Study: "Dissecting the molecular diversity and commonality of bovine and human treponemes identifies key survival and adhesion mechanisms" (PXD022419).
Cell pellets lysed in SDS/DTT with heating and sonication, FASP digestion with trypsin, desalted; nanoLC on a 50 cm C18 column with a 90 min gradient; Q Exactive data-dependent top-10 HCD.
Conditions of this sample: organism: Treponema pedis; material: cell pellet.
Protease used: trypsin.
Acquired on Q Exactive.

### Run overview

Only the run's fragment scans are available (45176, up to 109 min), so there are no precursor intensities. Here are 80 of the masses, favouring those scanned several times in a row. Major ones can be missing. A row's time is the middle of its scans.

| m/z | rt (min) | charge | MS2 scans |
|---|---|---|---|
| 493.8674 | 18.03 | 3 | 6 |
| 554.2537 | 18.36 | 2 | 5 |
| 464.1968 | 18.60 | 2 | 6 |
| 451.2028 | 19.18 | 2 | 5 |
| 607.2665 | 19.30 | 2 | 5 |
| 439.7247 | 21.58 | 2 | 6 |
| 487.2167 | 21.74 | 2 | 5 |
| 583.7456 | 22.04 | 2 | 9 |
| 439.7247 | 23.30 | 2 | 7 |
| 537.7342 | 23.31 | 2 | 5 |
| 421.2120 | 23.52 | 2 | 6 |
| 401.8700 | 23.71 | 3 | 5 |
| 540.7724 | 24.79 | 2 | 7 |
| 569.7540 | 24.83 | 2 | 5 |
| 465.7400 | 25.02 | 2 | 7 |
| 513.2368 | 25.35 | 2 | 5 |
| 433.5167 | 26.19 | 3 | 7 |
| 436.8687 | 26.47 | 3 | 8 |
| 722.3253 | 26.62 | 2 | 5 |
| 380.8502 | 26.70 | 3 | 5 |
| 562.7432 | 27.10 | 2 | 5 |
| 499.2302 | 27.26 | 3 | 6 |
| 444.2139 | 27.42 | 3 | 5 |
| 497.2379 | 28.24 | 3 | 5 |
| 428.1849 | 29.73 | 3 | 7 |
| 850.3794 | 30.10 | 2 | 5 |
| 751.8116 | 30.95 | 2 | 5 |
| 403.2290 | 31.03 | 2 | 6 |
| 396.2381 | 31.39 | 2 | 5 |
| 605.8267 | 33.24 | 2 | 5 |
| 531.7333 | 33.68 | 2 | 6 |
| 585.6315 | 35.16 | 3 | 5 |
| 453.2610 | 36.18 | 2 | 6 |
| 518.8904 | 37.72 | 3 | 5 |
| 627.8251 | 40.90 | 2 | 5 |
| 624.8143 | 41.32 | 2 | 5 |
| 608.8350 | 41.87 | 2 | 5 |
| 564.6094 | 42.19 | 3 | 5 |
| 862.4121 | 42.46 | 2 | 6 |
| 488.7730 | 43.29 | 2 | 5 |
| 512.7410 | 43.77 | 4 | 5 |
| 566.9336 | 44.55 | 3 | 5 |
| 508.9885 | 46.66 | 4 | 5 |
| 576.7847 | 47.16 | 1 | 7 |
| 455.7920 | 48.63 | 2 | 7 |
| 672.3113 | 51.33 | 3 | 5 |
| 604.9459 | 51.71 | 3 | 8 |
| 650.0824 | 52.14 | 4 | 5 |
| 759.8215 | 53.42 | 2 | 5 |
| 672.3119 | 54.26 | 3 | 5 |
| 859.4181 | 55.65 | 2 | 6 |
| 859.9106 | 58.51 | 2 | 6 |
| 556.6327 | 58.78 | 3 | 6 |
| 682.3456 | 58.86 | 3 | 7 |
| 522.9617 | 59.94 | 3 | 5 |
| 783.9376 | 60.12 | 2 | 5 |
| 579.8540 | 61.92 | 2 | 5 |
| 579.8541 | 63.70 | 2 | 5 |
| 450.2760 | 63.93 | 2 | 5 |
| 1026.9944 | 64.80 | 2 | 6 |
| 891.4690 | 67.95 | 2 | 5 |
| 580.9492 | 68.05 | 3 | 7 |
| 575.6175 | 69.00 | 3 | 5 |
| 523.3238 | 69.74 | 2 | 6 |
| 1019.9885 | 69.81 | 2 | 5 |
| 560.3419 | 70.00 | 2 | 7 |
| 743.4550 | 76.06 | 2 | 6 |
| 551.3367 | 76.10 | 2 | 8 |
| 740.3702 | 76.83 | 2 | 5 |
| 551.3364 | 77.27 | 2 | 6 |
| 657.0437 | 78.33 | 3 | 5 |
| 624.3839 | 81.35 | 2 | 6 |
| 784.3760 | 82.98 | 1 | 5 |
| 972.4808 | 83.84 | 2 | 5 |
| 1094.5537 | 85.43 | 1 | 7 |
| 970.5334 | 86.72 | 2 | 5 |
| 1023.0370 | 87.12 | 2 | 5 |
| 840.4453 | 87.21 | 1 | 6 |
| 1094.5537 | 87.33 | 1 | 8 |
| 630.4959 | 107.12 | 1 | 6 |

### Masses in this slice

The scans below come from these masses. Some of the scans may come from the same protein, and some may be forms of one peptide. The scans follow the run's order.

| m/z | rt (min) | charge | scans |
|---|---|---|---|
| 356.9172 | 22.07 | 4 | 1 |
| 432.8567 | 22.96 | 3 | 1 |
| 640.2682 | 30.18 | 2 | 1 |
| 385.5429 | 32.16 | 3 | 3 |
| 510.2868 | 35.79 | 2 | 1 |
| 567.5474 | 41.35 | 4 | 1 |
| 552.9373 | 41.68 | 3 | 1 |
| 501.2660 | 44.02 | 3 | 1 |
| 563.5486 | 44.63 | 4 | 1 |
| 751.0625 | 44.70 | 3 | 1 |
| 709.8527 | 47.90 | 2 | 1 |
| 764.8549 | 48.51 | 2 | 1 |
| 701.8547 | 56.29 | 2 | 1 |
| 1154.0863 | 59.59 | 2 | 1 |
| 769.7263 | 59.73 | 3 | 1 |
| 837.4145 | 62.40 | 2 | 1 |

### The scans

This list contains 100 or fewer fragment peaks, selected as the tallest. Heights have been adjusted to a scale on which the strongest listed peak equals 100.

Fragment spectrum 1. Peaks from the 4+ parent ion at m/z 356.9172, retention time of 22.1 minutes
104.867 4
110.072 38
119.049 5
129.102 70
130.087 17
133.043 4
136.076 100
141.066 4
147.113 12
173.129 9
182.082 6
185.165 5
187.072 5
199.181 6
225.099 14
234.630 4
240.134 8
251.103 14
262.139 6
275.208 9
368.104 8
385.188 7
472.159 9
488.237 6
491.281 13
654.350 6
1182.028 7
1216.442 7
Interpreted peaks: 147.11 -> y1 | 275.21 -> y2 | 491.28 -> y4 | 654.35 -> y5 | 385.19 -> y6++ | 472.16 -> b4 | 129.10 -> y1-H2O | 130.09 -> y1-NH3 | 133.04 -> a1 | 187.07 -> int. AD | 225.10 -> int. SH | 251.10 -> int. YS | 110.07 -> immonium H | 136.08 -> immonium Y
Best match: C[Carbamidomethyl]SHSIADYSEKK
Certainty: 99%
Other possibilities: nothing close
Protein: Malate dehydrogenase (TPE_1890, S6A8T0, Treponema pedis)

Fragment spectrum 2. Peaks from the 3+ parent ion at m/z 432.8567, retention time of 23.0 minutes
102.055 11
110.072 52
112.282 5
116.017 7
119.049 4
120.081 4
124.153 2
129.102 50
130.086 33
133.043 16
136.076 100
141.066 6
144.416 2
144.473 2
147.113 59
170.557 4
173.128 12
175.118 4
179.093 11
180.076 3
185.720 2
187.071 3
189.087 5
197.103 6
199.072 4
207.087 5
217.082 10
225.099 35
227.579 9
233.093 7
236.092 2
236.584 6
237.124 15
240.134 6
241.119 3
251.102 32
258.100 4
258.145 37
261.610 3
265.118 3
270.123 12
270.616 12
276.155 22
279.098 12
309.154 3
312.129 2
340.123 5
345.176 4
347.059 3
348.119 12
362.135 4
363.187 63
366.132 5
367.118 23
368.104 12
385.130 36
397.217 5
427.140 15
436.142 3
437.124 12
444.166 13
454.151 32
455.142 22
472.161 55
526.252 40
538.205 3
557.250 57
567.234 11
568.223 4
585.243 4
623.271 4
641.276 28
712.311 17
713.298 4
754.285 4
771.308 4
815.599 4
Against scan 1, this peptide measures about 128.09 Da lighter. Shared peaks include scan 1's b4 and y1. Moved by the same mass: scan 1's y4 to 363.19 (y3 here), y5 to 526.25 (y4 here).
Interpreted peaks: 147.11 -> y1 | 276.16 -> y2 | 363.19 -> y3 | 526.25 -> y4 | 641.28 -> y5 | 712.31 -> y6 | 385.13 -> b3 | 472.16 -> b4 | 236.58 -> b4++ | 585.24 -> b5 | 771.31 -> b7 | 129.10 -> y1-H2O | 130.09 -> y1-NH3 | 258.15 -> y2-H2O | 345.18 -> y3-H2O | 623.27 -> y5-H2O | 367.12 -> b3-H2O | 454.15 -> b4-H2O | 227.58 -> b4-H2O++ | 567.23 -> b5-H2O | 133.04 -> a1 | 444.17 -> a4 | 557.25 -> a5 | 187.07 -> int. AD | 189.09 -> int. SE-CO | 197.10 -> int. SH-CO | 199.07 -> int. SE-H2O | 207.09 -> int. SH-H2O | 217.08 -> int. SE | 225.10 -> int. SH | 233.09 -> int. YS-H2O | 251.10 -> int. YS | 279.10 -> int. DY | 312.13 -> int. SHS | 348.12 -> int. DYS-H2O | 366.13 -> int. DYS | 102.06 -> immonium E | 110.07 -> immonium H | 136.08 -> immonium Y
Best match: C[Carbamidomethyl]SHSIADYSEK
Certainty: 99%
Other possibilities: nothing close
Protein: Malate dehydrogenase (TPE_1890, S6A8T0, Treponema pedis)

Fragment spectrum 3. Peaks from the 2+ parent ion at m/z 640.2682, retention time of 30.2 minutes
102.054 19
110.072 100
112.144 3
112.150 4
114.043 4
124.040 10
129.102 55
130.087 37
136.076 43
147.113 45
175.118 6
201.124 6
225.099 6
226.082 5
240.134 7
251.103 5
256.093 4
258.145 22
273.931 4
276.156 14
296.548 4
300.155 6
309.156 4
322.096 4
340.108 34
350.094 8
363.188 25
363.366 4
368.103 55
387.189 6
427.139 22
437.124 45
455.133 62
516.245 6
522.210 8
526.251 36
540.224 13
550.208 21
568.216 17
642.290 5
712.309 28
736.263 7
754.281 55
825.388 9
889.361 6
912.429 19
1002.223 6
Against scan 2, the neutral mass is about 17.03 Da lighter. Recurring here: scan 2's y1, y2, y3, y4 and y6. Shifted by that mass: scan 2's b3 to 368.10, b4 to 455.13, b5 to 568.22, b7 to 754.28.
Interpreted peaks: 147.11 -> y1 | 276.16 -> y2 | 363.19 -> y3 | 526.25 -> y4 | 712.31 -> y6 | 825.39 -> y7 | 912.43 -> y8 | 368.10 -> b3 | 455.13 -> b4 | 568.22 -> b5 | 754.28 -> b7 | 129.10 -> y1-H2O | 130.09 -> y1-NH3 | 258.15 -> y2-H2O | 516.25 -> y9-H2O++ | 350.09 -> b3-H2O | 437.12 -> b4-H2O | 550.21 -> b5-H2O | 736.26 -> b7-H2O | 340.11 -> a3 | 427.14 -> a4 | 540.22 -> a5 | 201.12 -> int. SI | 225.10 -> int. SH | 251.10 -> int. YS | 300.16 -> int. IAD | 387.19 -> int. SIAD | 102.05 -> immonium E | 110.07 -> immonium H | 136.08 -> immonium Y
Best match: C[Pyro-carbamidomethyl]SHSIADYSEK
Certainty: 70%
Other possibilities: something unlisted, 30%
Protein: Malate dehydrogenase (TPE_1890, S6A8T0, Treponema pedis), if the peptide is right

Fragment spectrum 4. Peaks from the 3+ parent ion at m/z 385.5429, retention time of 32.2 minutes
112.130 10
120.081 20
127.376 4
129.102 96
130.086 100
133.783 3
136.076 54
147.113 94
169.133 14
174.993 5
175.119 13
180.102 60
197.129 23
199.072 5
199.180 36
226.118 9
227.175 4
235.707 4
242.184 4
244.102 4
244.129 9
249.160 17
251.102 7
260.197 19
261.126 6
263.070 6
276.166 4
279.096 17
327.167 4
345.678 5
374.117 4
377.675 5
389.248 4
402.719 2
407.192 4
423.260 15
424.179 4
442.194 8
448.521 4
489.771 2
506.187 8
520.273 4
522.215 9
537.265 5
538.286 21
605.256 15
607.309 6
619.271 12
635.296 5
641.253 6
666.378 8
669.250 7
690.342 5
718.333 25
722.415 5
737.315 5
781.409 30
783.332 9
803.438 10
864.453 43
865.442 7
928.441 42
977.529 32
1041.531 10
Interpreted peaks: 147.11 -> y1 | 260.20 -> y2 | 423.26 -> y3 | 538.29 -> y4 | 666.38 -> y5 | 781.41 -> y6 | 928.44 -> y7 | 1041.53 -> y8 | 227.18 -> b2 | 129.10 -> y1-H2O | 130.09 -> y1-NH3 | 242.18 -> y2-H2O | 520.27 -> y4-H2O | 977.53 -> y8-CH4SO | 199.18 -> a2 | 244.13 -> int. DK | 251.10 -> int. DY-CO | 261.13 -> int. LM[Oxidation] | 263.07 -> int. M[Oxidation]D | 279.10 -> int. DY | 407.19 -> int. KDY | 506.19 -> int. M[Oxidation]DKD | 522.22 -> int. DKDY | 136.08 -> immonium Y
Best match: LLM[Oxidation]DKDYIK
Certainty: 99%
Other possibilities: nothing close
Protein: Malate dehydrogenase (TPE_1890, S6A8T0, Treponema pedis)

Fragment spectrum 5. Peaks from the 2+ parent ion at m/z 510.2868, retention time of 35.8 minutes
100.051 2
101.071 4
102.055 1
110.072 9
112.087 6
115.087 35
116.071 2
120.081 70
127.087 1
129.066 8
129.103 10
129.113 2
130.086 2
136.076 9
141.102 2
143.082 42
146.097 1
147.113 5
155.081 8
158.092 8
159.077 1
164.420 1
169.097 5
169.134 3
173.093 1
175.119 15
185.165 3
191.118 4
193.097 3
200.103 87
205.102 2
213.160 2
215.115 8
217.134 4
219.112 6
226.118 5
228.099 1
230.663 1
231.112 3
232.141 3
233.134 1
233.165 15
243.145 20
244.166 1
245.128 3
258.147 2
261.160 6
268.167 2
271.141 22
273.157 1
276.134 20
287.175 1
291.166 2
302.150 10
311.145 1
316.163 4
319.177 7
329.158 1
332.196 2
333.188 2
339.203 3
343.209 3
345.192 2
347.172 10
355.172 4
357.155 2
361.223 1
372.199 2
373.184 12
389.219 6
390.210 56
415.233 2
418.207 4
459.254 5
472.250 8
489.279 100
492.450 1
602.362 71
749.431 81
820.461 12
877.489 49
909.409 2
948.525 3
Interpreted peaks: 175.12 -> y1 | 232.14 -> y2 | 333.19 -> y3 | 390.21 -> y4 | 489.28 -> y5 | 602.36 -> y6 | 749.43 -> y7 | 820.46 -> y8 | 877.49 -> y9 | 948.53 -> y10 | 143.08 -> b2 | 200.10 -> b3 | 271.14 -> b4 | 418.21 -> b5 | 158.09 -> y1-NH3 | 215.12 -> y2-NH3 | 316.16 -> y3-NH3 | 372.20 -> y4-H2O | 373.18 -> y4-NH3 | 472.25 -> y5-NH3 | 115.09 -> a2 | 243.15 -> a4 | 101.07 -> int. AG-CO | 129.07 -> int. AG | 159.08 -> int. GT | 185.17 -> int. IV-CO | 191.12 -> int. AF-CO | 213.16 -> int. IV | 219.11 -> int. AF | 233.17 -> int. FI-CO | 258.15 -> int. VGT | 261.16 -> int. FI | 276.13 -> int. GAF | 332.20 -> int. AFI | 347.17 -> int. AGAF | 389.22 -> int. GAFI | 112.09 -> immonium R-NH3 | 120.08 -> immonium F | 129.11 -> immonium R
Best match: AAGAFIVGTGR
Certainty: 99%
Other possibilities: nothing close
Protein: Malate dehydrogenase (TPE_1890, S6A8T0, Treponema pedis)

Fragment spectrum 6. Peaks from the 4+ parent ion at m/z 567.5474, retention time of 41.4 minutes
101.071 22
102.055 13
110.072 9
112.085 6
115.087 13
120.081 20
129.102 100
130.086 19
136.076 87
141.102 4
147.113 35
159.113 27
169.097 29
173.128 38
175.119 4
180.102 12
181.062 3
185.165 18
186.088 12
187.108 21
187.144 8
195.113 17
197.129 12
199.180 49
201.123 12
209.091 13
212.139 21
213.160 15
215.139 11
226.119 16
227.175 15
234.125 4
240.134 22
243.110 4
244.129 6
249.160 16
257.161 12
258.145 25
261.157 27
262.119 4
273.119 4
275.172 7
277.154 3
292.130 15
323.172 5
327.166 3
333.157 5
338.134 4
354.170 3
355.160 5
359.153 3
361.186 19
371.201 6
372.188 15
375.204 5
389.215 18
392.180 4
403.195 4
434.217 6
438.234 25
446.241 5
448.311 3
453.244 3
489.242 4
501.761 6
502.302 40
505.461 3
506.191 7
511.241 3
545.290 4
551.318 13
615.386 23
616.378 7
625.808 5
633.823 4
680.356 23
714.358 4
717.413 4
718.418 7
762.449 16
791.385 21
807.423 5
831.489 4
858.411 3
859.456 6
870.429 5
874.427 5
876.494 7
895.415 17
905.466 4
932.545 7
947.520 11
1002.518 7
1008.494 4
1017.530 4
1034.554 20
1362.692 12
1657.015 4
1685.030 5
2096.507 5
Interpreted peaks: 147.11 -> y1 | 275.17 -> y2 | 438.23 -> y3 | 551.32 -> y4 | 680.36 -> y5 | 905.47 -> y7 | 453.24 -> y7++ | 1002.52 -> y8 | 501.76 -> y8++ | 227.18 -> b2 | 489.24 -> b4 | 895.42 -> b7 | 1008.49 -> b8 | 1362.69 -> b11 | 129.10 -> y1-H2O | 130.09 -> y1-NH3 | 257.16 -> y2-H2O | 258.15 -> y2-NH3 | 791.39 -> y6-NH3 | 714.36 -> b6-H2O | 199.18 -> a2 | 323.17 -> int. PPQ | 355.16 -> int. PQE | 359.15 -> int. DKD | 392.18 -> int. DYI | 506.19 -> int. M[Oxidation]DKD | 101.07 -> immonium Q | 102.06 -> immonium E | 136.08 -> immonium Y
Best match: LLM[Oxidation]DKDYIKEPPQELYQK
Certainty: 99%
Other possibilities: nothing close
Protein: Malate dehydrogenase (TPE_1890, S6A8T0, Treponema pedis)

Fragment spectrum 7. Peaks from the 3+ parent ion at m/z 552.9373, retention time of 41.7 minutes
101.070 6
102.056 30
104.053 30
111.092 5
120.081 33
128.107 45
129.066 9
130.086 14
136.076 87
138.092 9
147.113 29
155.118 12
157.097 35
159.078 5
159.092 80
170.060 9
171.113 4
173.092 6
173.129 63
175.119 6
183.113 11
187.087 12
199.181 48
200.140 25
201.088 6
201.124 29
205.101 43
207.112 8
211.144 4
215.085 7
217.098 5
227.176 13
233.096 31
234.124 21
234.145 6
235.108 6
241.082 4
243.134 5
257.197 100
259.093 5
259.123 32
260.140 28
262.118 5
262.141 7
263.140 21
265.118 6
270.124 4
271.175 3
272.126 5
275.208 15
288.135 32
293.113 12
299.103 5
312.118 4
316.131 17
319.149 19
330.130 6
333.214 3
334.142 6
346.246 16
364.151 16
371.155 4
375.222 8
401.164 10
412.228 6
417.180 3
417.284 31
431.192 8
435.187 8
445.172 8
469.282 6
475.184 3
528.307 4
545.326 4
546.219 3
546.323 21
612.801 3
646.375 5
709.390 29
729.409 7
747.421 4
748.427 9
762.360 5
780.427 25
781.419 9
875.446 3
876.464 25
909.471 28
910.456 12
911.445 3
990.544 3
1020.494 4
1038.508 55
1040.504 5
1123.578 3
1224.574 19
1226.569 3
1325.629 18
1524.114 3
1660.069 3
Interpreted peaks: 147.11 -> y1 | 275.21 -> y2 | 346.25 -> y3 | 417.28 -> y4 | 546.32 -> y5 | 709.39 -> y6 | 780.43 -> y7 | 909.47 -> y8 | 1038.51 -> y9 | 1224.57 -> y10 | 612.80 -> y10++ | 1325.63 -> y11 | 201.12 -> b2 | 130.09 -> y1-NH3 | 257.20 -> y2-H2O | 528.31 -> y5-H2O | 1020.49 -> y9-H2O | 183.11 -> b2-H2O | 173.13 -> a2 | 271.18 -> int. AAK | 272.13 -> int. EAA | 312.12 -> int. EEA-H2O | 316.13 -> int. TMT-H2O | 330.13 -> int. EEA | 334.14 -> int. TMT | 364.15 -> int. EAY | 417.18 -> int. TWE | 435.19 -> int. AYEA | 445.17 -> int. WEE | 546.22 -> int. TWEE | 102.06 -> immonium E | 104.05 -> immonium M | 136.08 -> immonium Y | 159.09 -> immonium W
Best match: VTMTWEEAYEAAKK
Certainty: 99%
Other possibilities: nothing close
Protein: Malate dehydrogenase (TPE_1890, S6A8T0, Treponema pedis)

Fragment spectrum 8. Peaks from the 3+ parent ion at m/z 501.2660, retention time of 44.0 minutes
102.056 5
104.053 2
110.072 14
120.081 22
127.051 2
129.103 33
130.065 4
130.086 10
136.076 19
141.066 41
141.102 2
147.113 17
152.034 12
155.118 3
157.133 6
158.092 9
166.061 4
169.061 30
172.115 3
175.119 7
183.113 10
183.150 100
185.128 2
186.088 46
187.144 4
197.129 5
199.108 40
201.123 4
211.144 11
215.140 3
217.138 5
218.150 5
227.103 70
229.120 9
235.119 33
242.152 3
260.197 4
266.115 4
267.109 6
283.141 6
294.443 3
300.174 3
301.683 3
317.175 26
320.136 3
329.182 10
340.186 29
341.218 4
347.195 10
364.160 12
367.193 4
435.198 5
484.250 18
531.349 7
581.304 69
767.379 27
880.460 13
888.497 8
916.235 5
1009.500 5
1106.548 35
Interpreted peaks: 147.11 -> y1 | 218.15 -> y2 | 347.20 -> y3 | 484.25 -> y4 | 581.30 -> y5 | 767.38 -> y6 | 880.46 -> y7 | 1009.50 -> y8 | 1106.55 -> y9 | 186.09 -> b2 | 283.14 -> b3 | 129.10 -> y1-H2O | 130.09 -> y1-NH3 | 201.12 -> y2-NH3 | 329.18 -> y3-H2O | 169.06 -> b2-NH3 | 266.12 -> b3-NH3 | 158.09 -> a2 | 340.19 -> int. IPE | 364.16 -> int. PHE | 435.20 -> int. PHEA | 102.06 -> immonium E | 110.07 -> immonium H
Best match: ANPIPEIWPHEAK
Certainty: 99%
Other possibilities: nothing close
Protein: Malate dehydrogenase (TPE_1890, S6A8T0, Treponema pedis)

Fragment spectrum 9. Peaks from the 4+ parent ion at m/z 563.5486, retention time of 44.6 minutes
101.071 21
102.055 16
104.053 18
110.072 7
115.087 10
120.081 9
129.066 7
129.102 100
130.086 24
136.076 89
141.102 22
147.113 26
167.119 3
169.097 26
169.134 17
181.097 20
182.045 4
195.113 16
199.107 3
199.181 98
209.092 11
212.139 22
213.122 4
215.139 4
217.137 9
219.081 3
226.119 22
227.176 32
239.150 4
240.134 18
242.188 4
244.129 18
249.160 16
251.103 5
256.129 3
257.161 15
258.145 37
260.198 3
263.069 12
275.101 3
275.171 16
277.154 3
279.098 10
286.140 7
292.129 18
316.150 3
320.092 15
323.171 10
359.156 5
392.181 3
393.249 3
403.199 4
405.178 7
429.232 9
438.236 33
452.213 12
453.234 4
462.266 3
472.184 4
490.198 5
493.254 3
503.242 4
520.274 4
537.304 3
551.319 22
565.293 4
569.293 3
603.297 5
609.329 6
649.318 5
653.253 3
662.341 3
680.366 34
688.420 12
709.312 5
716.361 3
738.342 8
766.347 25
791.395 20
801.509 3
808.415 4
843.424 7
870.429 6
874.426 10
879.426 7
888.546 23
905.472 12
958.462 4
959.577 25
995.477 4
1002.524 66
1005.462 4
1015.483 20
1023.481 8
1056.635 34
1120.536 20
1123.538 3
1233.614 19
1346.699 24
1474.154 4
Against scan 6, the neutral mass is about 16.00 Da lighter. Shared peaks include that scan's b2, y1, y2, y3, y4, y5, y7 and y8. Moved by the same mass: that scan's b7 to 879.43, b11 to 1346.70.
Interpreted peaks: 147.11 -> y1 | 275.17 -> y2 | 438.24 -> y3 | 551.32 -> y4 | 680.37 -> y5 | 808.42 -> y6 | 905.47 -> y7 | 1002.52 -> y8 | 227.18 -> b2 | 716.36 -> b6 | 879.43 -> b7 | 1346.70 -> b11 | 129.10 -> y1-H2O | 130.09 -> y1-NH3 | 257.16 -> y2-H2O | 258.15 -> y2-NH3 | 791.40 -> y6-NH3 | 493.25 -> y8-NH3++ | 199.18 -> a2 | 167.12 -> int. PP-CO | 195.11 -> int. PP | 226.12 -> int. PQ | 242.19 -> int. IK | 244.13 -> int. DK | 249.16 -> int. YI-CO | 251.10 -> int. DY-CO | 277.15 -> int. YI | 279.10 -> int. DY | 292.13 -> int. YQ | 323.17 -> int. PPQ | 359.16 -> int. DKD | 392.18 -> int. DYI | 452.21 -> int. EPPQ | 490.20 -> int. MDKD | 520.27 -> int. KDYI | 565.29 -> int. PPQEL | 101.07 -> immonium Q | 102.06 -> immonium E | 104.05 -> immonium M | 136.08 -> immonium Y
Best match: LLMDKDYIKEPPQELYQK
Certainty: 99%
Other possibilities: nothing close
Protein: Malate dehydrogenase (TPE_1890, S6A8T0, Treponema pedis)
Probably mixed in: APASISEVLIK, 2+, precursor 564.34. Ions: 169.10 -> b2 | 240.13 -> b3 | 260.20 -> y2 | 688.42 -> y6 | 801.51 -> y7 | 959.58 -> y9 | 1056.64 -> y10

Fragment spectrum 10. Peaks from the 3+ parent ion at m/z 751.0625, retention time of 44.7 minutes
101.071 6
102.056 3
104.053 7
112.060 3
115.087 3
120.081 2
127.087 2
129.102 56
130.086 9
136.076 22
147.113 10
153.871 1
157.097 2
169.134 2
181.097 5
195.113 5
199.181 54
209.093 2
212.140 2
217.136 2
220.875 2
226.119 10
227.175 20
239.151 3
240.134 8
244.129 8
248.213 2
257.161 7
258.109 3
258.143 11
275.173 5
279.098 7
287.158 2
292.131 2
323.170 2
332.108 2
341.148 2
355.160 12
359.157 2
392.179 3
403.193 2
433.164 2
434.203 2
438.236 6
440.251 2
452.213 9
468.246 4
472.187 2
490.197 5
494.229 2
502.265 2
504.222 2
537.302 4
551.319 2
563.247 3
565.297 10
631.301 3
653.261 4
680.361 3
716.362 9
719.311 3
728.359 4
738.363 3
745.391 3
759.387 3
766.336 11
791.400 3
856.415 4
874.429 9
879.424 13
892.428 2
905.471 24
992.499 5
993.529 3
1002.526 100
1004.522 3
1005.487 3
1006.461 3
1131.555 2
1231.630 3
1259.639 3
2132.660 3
The same neutral mass as scan 9, in a different charge state and at about the same time. Shared peaks include scan 9's b7, y1, y2, y3, y4, y5, y7 and y8.
Interpreted peaks: 147.11 -> y1 | 275.17 -> y2 | 438.24 -> y3 | 551.32 -> y4 | 680.36 -> y5 | 905.47 -> y7 | 1002.53 -> y8 | 1131.56 -> y9 | 1259.64 -> y10 | 227.18 -> b2 | 716.36 -> b6 | 879.42 -> b7 | 992.50 -> b8 | 129.10 -> y1-H2O | 130.09 -> y1-NH3 | 257.16 -> y2-H2O | 258.14 -> y2-NH3 | 791.40 -> y6-NH3 | 1231.63 -> b10-H2O | 199.18 -> a2 | 745.39 -> precursor-NH3+++ | 195.11 -> int. PP | 226.12 -> int. PQ | 244.13 -> int. DK | 258.11 -> int. QE | 279.10 -> int. DY | 292.13 -> int. YQ | 323.17 -> int. PPQ | 355.16 -> int. PQE | 359.16 -> int. DKD | 392.18 -> int. DYI | 452.21 -> int. EPPQ | 468.25 -> int. PQEL | 490.20 -> int. MDKD | 565.30 -> int. PPQEL | 728.36 -> int. PPQELY | 101.07 -> immonium Q | 102.06 -> immonium E | 104.05 -> immonium M | 136.08 -> immonium Y
Best match: LLMDKDYIKEPPQELYQK
Certainty: 99%
Other possibilities: nothing close
Protein: Malate dehydrogenase (TPE_1890, S6A8T0, Treponema pedis)

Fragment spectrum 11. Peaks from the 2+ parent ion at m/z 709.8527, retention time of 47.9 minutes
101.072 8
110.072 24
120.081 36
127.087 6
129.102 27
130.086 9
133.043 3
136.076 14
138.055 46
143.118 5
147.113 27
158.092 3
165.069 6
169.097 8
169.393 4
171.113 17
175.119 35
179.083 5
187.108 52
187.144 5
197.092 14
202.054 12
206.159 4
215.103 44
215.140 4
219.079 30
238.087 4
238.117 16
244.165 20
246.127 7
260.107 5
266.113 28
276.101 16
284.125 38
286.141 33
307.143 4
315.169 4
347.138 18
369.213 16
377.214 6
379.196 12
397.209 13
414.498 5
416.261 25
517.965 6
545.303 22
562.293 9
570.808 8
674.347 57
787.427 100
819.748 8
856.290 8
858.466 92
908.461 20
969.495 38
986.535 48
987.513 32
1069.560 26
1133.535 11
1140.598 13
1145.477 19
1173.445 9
Interpreted peaks: 175.12 -> y1 | 416.26 -> y4 | 545.30 -> y5 | 674.35 -> y6 | 787.43 -> y7 | 858.47 -> y8 | 986.54 -> y9 | 215.10 -> b2 | 286.14 -> b3 | 158.09 -> y1-NH3 | 969.50 -> y9-NH3 | 1069.56 -> y10-CH4SO | 1140.60 -> y11-CH4SO | 197.09 -> b2-H2O | 187.11 -> a2 | 143.12 -> int. VA-CO | 171.11 -> int. VA | 219.08 -> int. AM[Oxidation] | 276.10 -> int. M[Oxidation]Q | 347.14 -> int. AM[Oxidation]Q | 101.07 -> immonium Q
Best match: DVAM[Oxidation]QAIEEGLAR
Certainty: 99%
Other possibilities: nothing close
Protein: Malate dehydrogenase (TPE_1890, S6A8T0, Treponema pedis)

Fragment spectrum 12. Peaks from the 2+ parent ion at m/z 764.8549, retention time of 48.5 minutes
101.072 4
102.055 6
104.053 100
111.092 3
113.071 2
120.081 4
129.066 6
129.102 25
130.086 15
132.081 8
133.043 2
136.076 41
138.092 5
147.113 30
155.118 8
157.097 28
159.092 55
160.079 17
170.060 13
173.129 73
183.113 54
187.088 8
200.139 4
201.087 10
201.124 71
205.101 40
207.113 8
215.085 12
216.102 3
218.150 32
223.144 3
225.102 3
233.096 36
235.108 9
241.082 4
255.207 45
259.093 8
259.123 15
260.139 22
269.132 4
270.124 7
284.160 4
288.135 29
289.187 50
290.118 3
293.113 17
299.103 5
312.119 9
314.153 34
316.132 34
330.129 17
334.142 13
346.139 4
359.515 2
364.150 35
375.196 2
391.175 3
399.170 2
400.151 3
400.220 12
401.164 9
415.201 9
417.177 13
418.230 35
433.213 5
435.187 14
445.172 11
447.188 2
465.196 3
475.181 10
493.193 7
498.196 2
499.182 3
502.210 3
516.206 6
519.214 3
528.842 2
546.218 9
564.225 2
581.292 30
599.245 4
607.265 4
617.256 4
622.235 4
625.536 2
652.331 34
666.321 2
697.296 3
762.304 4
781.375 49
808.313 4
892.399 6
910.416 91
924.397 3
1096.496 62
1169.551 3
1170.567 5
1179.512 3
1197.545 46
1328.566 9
Compared with scan 7, this peptide measures about 128.09 Da lighter. Shared peaks include that scan's b2 and y1. Moved by the same mass: that scan's y3 to 218.15 (y2 here), y4 to 289.19 (y3 here), y5 to 418.23 (y4 here), y6 to 581.29 (y5 here), y7 to 652.33 (y6 here).
Interpreted peaks: 147.11 -> y1 | 218.15 -> y2 | 289.19 -> y3 | 418.23 -> y4 | 581.29 -> y5 | 652.33 -> y6 | 781.38 -> y7 | 910.42 -> y8 | 1096.50 -> y9 | 1197.55 -> y10 | 201.12 -> b2 | 433.21 -> b4 | 129.10 -> y1-H2O | 130.09 -> y1-NH3 | 200.14 -> y2-H2O | 400.22 -> y4-H2O | 892.40 -> y8-H2O | 183.11 -> b2-H2O | 314.15 -> b3-H2O | 415.20 -> b4-H2O | 173.13 -> a2 | 201.09 -> int. EA | 205.10 -> int. TM-CO | 207.11 -> int. AY-CO | 215.09 -> int. TM-H2O | 233.10 -> int. TM | 235.11 -> int. AY | 241.08 -> int. EE-H2O | 259.09 -> int. EE | 260.14 -> int. TW-CO | 270.12 -> int. TW-H2O | 288.14 -> int. TW | 293.11 -> int. YE | 312.12 -> int. EEA-H2O | 316.13 -> int. WE | 330.13 -> int. EEA | 334.14 -> int. TMT | 346.14 -> int. EAY-H2O | 364.15 -> int. EAY | 399.17 -> int. TWE-H2O | 417.18 -> int. TWE | 435.19 -> int. AYEA | 445.17 -> int. WEE | 493.19 -> int. EEAY | 516.21 -> int. WEEA | 546.22 -> int. TWEE | 102.06 -> immonium E | 104.05 -> immonium M | 136.08 -> immonium Y | 159.09 -> immonium W
Best match: VTMTWEEAYEAAK
Certainty: 99%
Other possibilities: nothing close
Protein: Malate dehydrogenase (TPE_1890, S6A8T0, Treponema pedis)

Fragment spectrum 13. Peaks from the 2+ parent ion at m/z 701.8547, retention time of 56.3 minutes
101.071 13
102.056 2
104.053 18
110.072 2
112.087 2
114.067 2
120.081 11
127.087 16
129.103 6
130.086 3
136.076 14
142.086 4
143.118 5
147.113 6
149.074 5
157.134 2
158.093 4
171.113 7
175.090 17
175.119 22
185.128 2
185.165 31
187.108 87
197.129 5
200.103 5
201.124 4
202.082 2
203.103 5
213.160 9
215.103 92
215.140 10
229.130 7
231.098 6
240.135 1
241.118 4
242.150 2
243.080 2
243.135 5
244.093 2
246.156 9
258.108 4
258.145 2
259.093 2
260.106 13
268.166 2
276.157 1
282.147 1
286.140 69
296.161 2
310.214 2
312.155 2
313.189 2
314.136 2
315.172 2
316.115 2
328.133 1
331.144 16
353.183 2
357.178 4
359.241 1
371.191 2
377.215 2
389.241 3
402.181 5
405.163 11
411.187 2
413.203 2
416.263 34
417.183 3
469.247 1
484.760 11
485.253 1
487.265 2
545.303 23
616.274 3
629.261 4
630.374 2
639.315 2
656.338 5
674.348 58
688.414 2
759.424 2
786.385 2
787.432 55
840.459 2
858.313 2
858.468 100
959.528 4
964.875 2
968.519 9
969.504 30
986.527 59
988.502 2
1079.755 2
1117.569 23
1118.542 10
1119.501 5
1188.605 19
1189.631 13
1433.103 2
Relative to scan 11, this peptide measures about 16.00 Da lighter. Shared peaks include that scan's b3, y1, y4, y5, y6, y7, y8 and y9.
Interpreted peaks: 175.12 -> y1 | 246.16 -> y2 | 359.24 -> y3 | 416.26 -> y4 | 545.30 -> y5 | 674.35 -> y6 | 787.43 -> y7 | 858.47 -> y8 | 986.53 -> y9 | 1117.57 -> y10 | 1188.61 -> y11 | 215.10 -> b2 | 286.14 -> b3 | 417.18 -> b4 | 616.27 -> b6 | 158.09 -> y1-NH3 | 229.13 -> y2-NH3 | 656.34 -> y6-H2O | 840.46 -> y8-H2O | 968.52 -> y9-H2O | 969.50 -> y9-NH3 | 484.76 -> y9-H2O++ | 485.25 -> y9-NH3++ | 187.11 -> a2 | 258.15 -> a3 | 143.12 -> int. VA-CO | 157.13 -> int. AI-CO | 171.11 -> int. VA | 185.13 -> int. AI | 200.10 -> int. QA | 215.14 -> int. IE-CO | 231.10 -> int. EE-CO | 242.15 -> int. GLA | 243.14 -> int. IE | 259.09 -> int. EE | 260.11 -> int. MQ | 313.19 -> int. QAI | 316.12 -> int. EEG | 331.14 -> int. AMQ | 371.19 -> int. EGLA | 402.18 -> int. AMQA | 101.07 -> immonium Q | 102.06 -> immonium E | 104.05 -> immonium M | 112.09 -> immonium R-NH3
Best match: DVAMQAIEEGLAR
Certainty: 99%
Other possibilities: nothing close
Protein: Malate dehydrogenase (TPE_1890, S6A8T0, Treponema pedis)

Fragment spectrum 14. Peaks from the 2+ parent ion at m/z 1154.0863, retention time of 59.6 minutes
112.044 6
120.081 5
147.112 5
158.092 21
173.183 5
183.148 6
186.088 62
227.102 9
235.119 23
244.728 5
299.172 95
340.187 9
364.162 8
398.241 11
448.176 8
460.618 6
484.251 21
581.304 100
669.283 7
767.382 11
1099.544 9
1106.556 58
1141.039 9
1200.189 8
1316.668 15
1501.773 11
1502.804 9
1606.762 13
Relative to scan 8, the neutral mass is about 805.38 Da heavier. Shared peaks include scan 8's y1, y4, y5, y6 and y9.
Interpreted peaks: 147.11 -> y1 | 484.25 -> y4 | 581.30 -> y5 | 767.38 -> y6 | 1106.56 -> y9 | 1501.77 -> y13 | 186.09 -> b2 | 299.17 -> b3 | 398.24 -> b4 | 158.09 -> a2 | 227.10 -> int. PE | 235.12 -> int. PH | 340.19 -> int. IPE | 364.16 -> int. PHE | 120.08 -> immonium F
Best match: NAIVFTC[Carbamidomethyl]ANPIPEIWPHEAK
Certainty: 90%
Other possibilities: nothing close
Protein: Malate dehydrogenase (TPE_1890, S6A8T0, Treponema pedis)

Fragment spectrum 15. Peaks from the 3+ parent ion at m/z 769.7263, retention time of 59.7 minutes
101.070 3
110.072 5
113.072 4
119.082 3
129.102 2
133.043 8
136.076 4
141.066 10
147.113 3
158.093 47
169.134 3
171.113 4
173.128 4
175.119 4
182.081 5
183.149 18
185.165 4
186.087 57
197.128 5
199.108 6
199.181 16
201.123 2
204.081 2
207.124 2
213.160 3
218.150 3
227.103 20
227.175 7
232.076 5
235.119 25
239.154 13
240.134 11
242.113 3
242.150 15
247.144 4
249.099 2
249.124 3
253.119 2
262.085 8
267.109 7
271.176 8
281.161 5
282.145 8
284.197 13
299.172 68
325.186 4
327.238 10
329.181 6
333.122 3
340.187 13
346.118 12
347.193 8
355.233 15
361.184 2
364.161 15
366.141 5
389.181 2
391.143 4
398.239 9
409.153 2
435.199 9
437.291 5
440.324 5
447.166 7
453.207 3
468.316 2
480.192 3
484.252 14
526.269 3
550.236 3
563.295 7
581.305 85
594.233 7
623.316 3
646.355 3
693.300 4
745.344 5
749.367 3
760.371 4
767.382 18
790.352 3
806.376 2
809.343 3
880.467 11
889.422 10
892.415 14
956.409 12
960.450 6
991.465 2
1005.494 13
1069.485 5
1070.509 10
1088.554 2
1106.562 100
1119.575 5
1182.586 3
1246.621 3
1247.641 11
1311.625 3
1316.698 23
Same neutral mass as scan 14, in a different charge state and at about the same time. Shared peaks include scan 14's b2, b3, b4, y1, y4, y5, y6 and y9.
Interpreted peaks: 147.11 -> y1 | 218.15 -> y2 | 347.19 -> y3 | 484.25 -> y4 | 581.31 -> y5 | 767.38 -> y6 | 880.47 -> y7 | 1106.56 -> y9 | 1316.70 -> y11 | 186.09 -> b2 | 299.17 -> b3 | 398.24 -> b4 | 646.36 -> b6 | 991.47 -> b9 | 129.10 -> y1-H2O | 201.12 -> y2-NH3 | 329.18 -> y3-H2O | 563.30 -> y5-H2O | 749.37 -> y6-H2O | 1088.55 -> y9-H2O | 281.16 -> b3-H2O | 282.15 -> b3-NH3 | 1070.51 -> b10-H2O | 158.09 -> a2 | 271.18 -> a3 | 185.17 -> int. IV-CO | 199.11 -> int. PE-CO | 204.08 -> int. C[Carbamidomethyl]A-CO | 207.12 -> int. PH-CO | 213.16 -> int. IV | 227.10 -> int. PE | 232.08 -> int. C[Carbamidomethyl]A | 235.12 -> int. PH | 247.14 -> int. VF | 249.10 -> int. HE-H2O | 249.12 -> int. FT | 262.09 -> int. TC[Carbamidomethyl] | 267.11 -> int. HE | 325.19 -> int. NPI | 333.12 -> int. TC[Carbamidomethyl]A | 340.19 -> int. IPE | 346.12 -> int. C[Carbamidomethyl]AN | 364.16 -> int. PHE | 391.14 -> int. FTC[Carbamidomethyl]-H2O | 409.15 -> int. FTC[Carbamidomethyl] | 435.20 -> int. PHEA | 447.17 -> int. TC[Carbamidomethyl]AN | 480.19 -> int. FTC[Carbamidomethyl]A | 526.27 -> int. PEIW | 550.24 -> int. WPHE | 623.32 -> int. PEIWP | 110.07 -> immonium H | 133.04 -> immonium C(cam)
Best match: NAIVFTC[Carbamidomethyl]ANPIPEIWPHEAK
Certainty: 99%
Other possibilities: nothing close
Protein: Malate dehydrogenase (TPE_1890, S6A8T0, Treponema pedis)
Probably mixed in: ILGAILFEQTM[Oxidation]ER, 2+, precursor 768.91. Ions: 175.12 -> y1 | 227.18 -> b2 | 284.20 -> b3 | 355.23 -> b4 | 468.32 -> b5 | 809.34 -> y6 | 956.41 -> y7 | 1182.59 -> y9

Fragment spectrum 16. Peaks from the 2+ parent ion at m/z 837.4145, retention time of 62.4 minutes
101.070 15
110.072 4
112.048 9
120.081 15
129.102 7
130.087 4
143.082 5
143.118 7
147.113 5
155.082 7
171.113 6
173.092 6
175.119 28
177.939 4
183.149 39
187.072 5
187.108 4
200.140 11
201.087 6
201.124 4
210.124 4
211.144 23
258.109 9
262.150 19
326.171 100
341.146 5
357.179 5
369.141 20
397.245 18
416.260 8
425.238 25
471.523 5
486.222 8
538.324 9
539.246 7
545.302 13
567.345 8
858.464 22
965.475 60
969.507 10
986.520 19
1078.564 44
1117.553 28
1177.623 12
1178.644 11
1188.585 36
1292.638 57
Compared with scan 13, this peptide measures about 271.12 Da heavier. Shared peaks include scan 13's y1, y4, y5, y8, y9, y10 and y11. Moved by the same mass: that scan's b2 to 486.22 (b5 here).
Interpreted peaks: 175.12 -> y1 | 416.26 -> y4 | 545.30 -> y5 | 858.46 -> y8 | 986.52 -> y9 | 1117.55 -> y10 | 1188.59 -> y11 | 201.09 -> b2 | 486.22 -> b5 | 969.51 -> y9-NH3 | 369.14 -> b4-H2O | 539.25 -> b6-H2O | 173.09 -> a2 | 258.11 -> int. AAD | 357.18 -> int. AADV | 101.07 -> immonium Q
Best match: EAADVAMQAIEEGLAR
Certainty: 99%
Other possibilities: nothing close
Protein: Malate dehydrogenase (TPE_1890, S6A8T0, Treponema pedis)

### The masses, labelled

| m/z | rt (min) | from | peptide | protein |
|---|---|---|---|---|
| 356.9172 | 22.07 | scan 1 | C[Carbamidomethyl]SHSIADYSEKK | Malate dehydrogenase (S6A8T0) |
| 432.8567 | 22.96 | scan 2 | C[Carbamidomethyl]SHSIADYSEK | Malate dehydrogenase (S6A8T0) |
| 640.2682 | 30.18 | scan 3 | C[Pyro-carbamidomethyl]SHSIADYSEK (uncertain) | Malate dehydrogenase (S6A8T0), if the peptide is right |
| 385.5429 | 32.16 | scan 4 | LLM[Oxidation]DKDYIK | Malate dehydrogenase (S6A8T0) |
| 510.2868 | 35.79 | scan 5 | AAGAFIVGTGR | Malate dehydrogenase (S6A8T0) |
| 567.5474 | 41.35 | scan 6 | LLM[Oxidation]DKDYIKEPPQELYQK | Malate dehydrogenase (S6A8T0) |
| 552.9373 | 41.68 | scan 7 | VTMTWEEAYEAAKK | Malate dehydrogenase (S6A8T0) |
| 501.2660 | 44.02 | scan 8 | ANPIPEIWPHEAK | Malate dehydrogenase (S6A8T0) |
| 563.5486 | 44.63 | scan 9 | LLMDKDYIKEPPQELYQK | Malate dehydrogenase (S6A8T0) |
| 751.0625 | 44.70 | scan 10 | LLMDKDYIKEPPQELYQK | Malate dehydrogenase (S6A8T0) |
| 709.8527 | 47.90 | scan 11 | DVAM[Oxidation]QAIEEGLAR | Malate dehydrogenase (S6A8T0) |
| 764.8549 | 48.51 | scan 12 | VTMTWEEAYEAAK | Malate dehydrogenase (S6A8T0) |
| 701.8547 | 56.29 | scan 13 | DVAMQAIEEGLAR | Malate dehydrogenase (S6A8T0) |
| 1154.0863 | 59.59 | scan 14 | NAIVFTC[Carbamidomethyl]ANPIPEIWPHEAK | Malate dehydrogenase (S6A8T0) |
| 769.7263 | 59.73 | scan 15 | NAIVFTC[Carbamidomethyl]ANPIPEIWPHEAK | Malate dehydrogenase (S6A8T0) |
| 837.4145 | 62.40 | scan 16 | EAADVAMQAIEEGLAR | Malate dehydrogenase (S6A8T0) |

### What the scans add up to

- Scans 1, 2, 4, 5, 6, 7, 8, 9, 10, 11, 12, 13, 14, 15 and 16: 11 peptides of Malate dehydrogenase (TPE_1890, S6A8T0, Treponema pedis). These scans cover residues 330-360, 396-407, 427-456 and 467-484 of its 498 residues. Scan 3 may belong here too.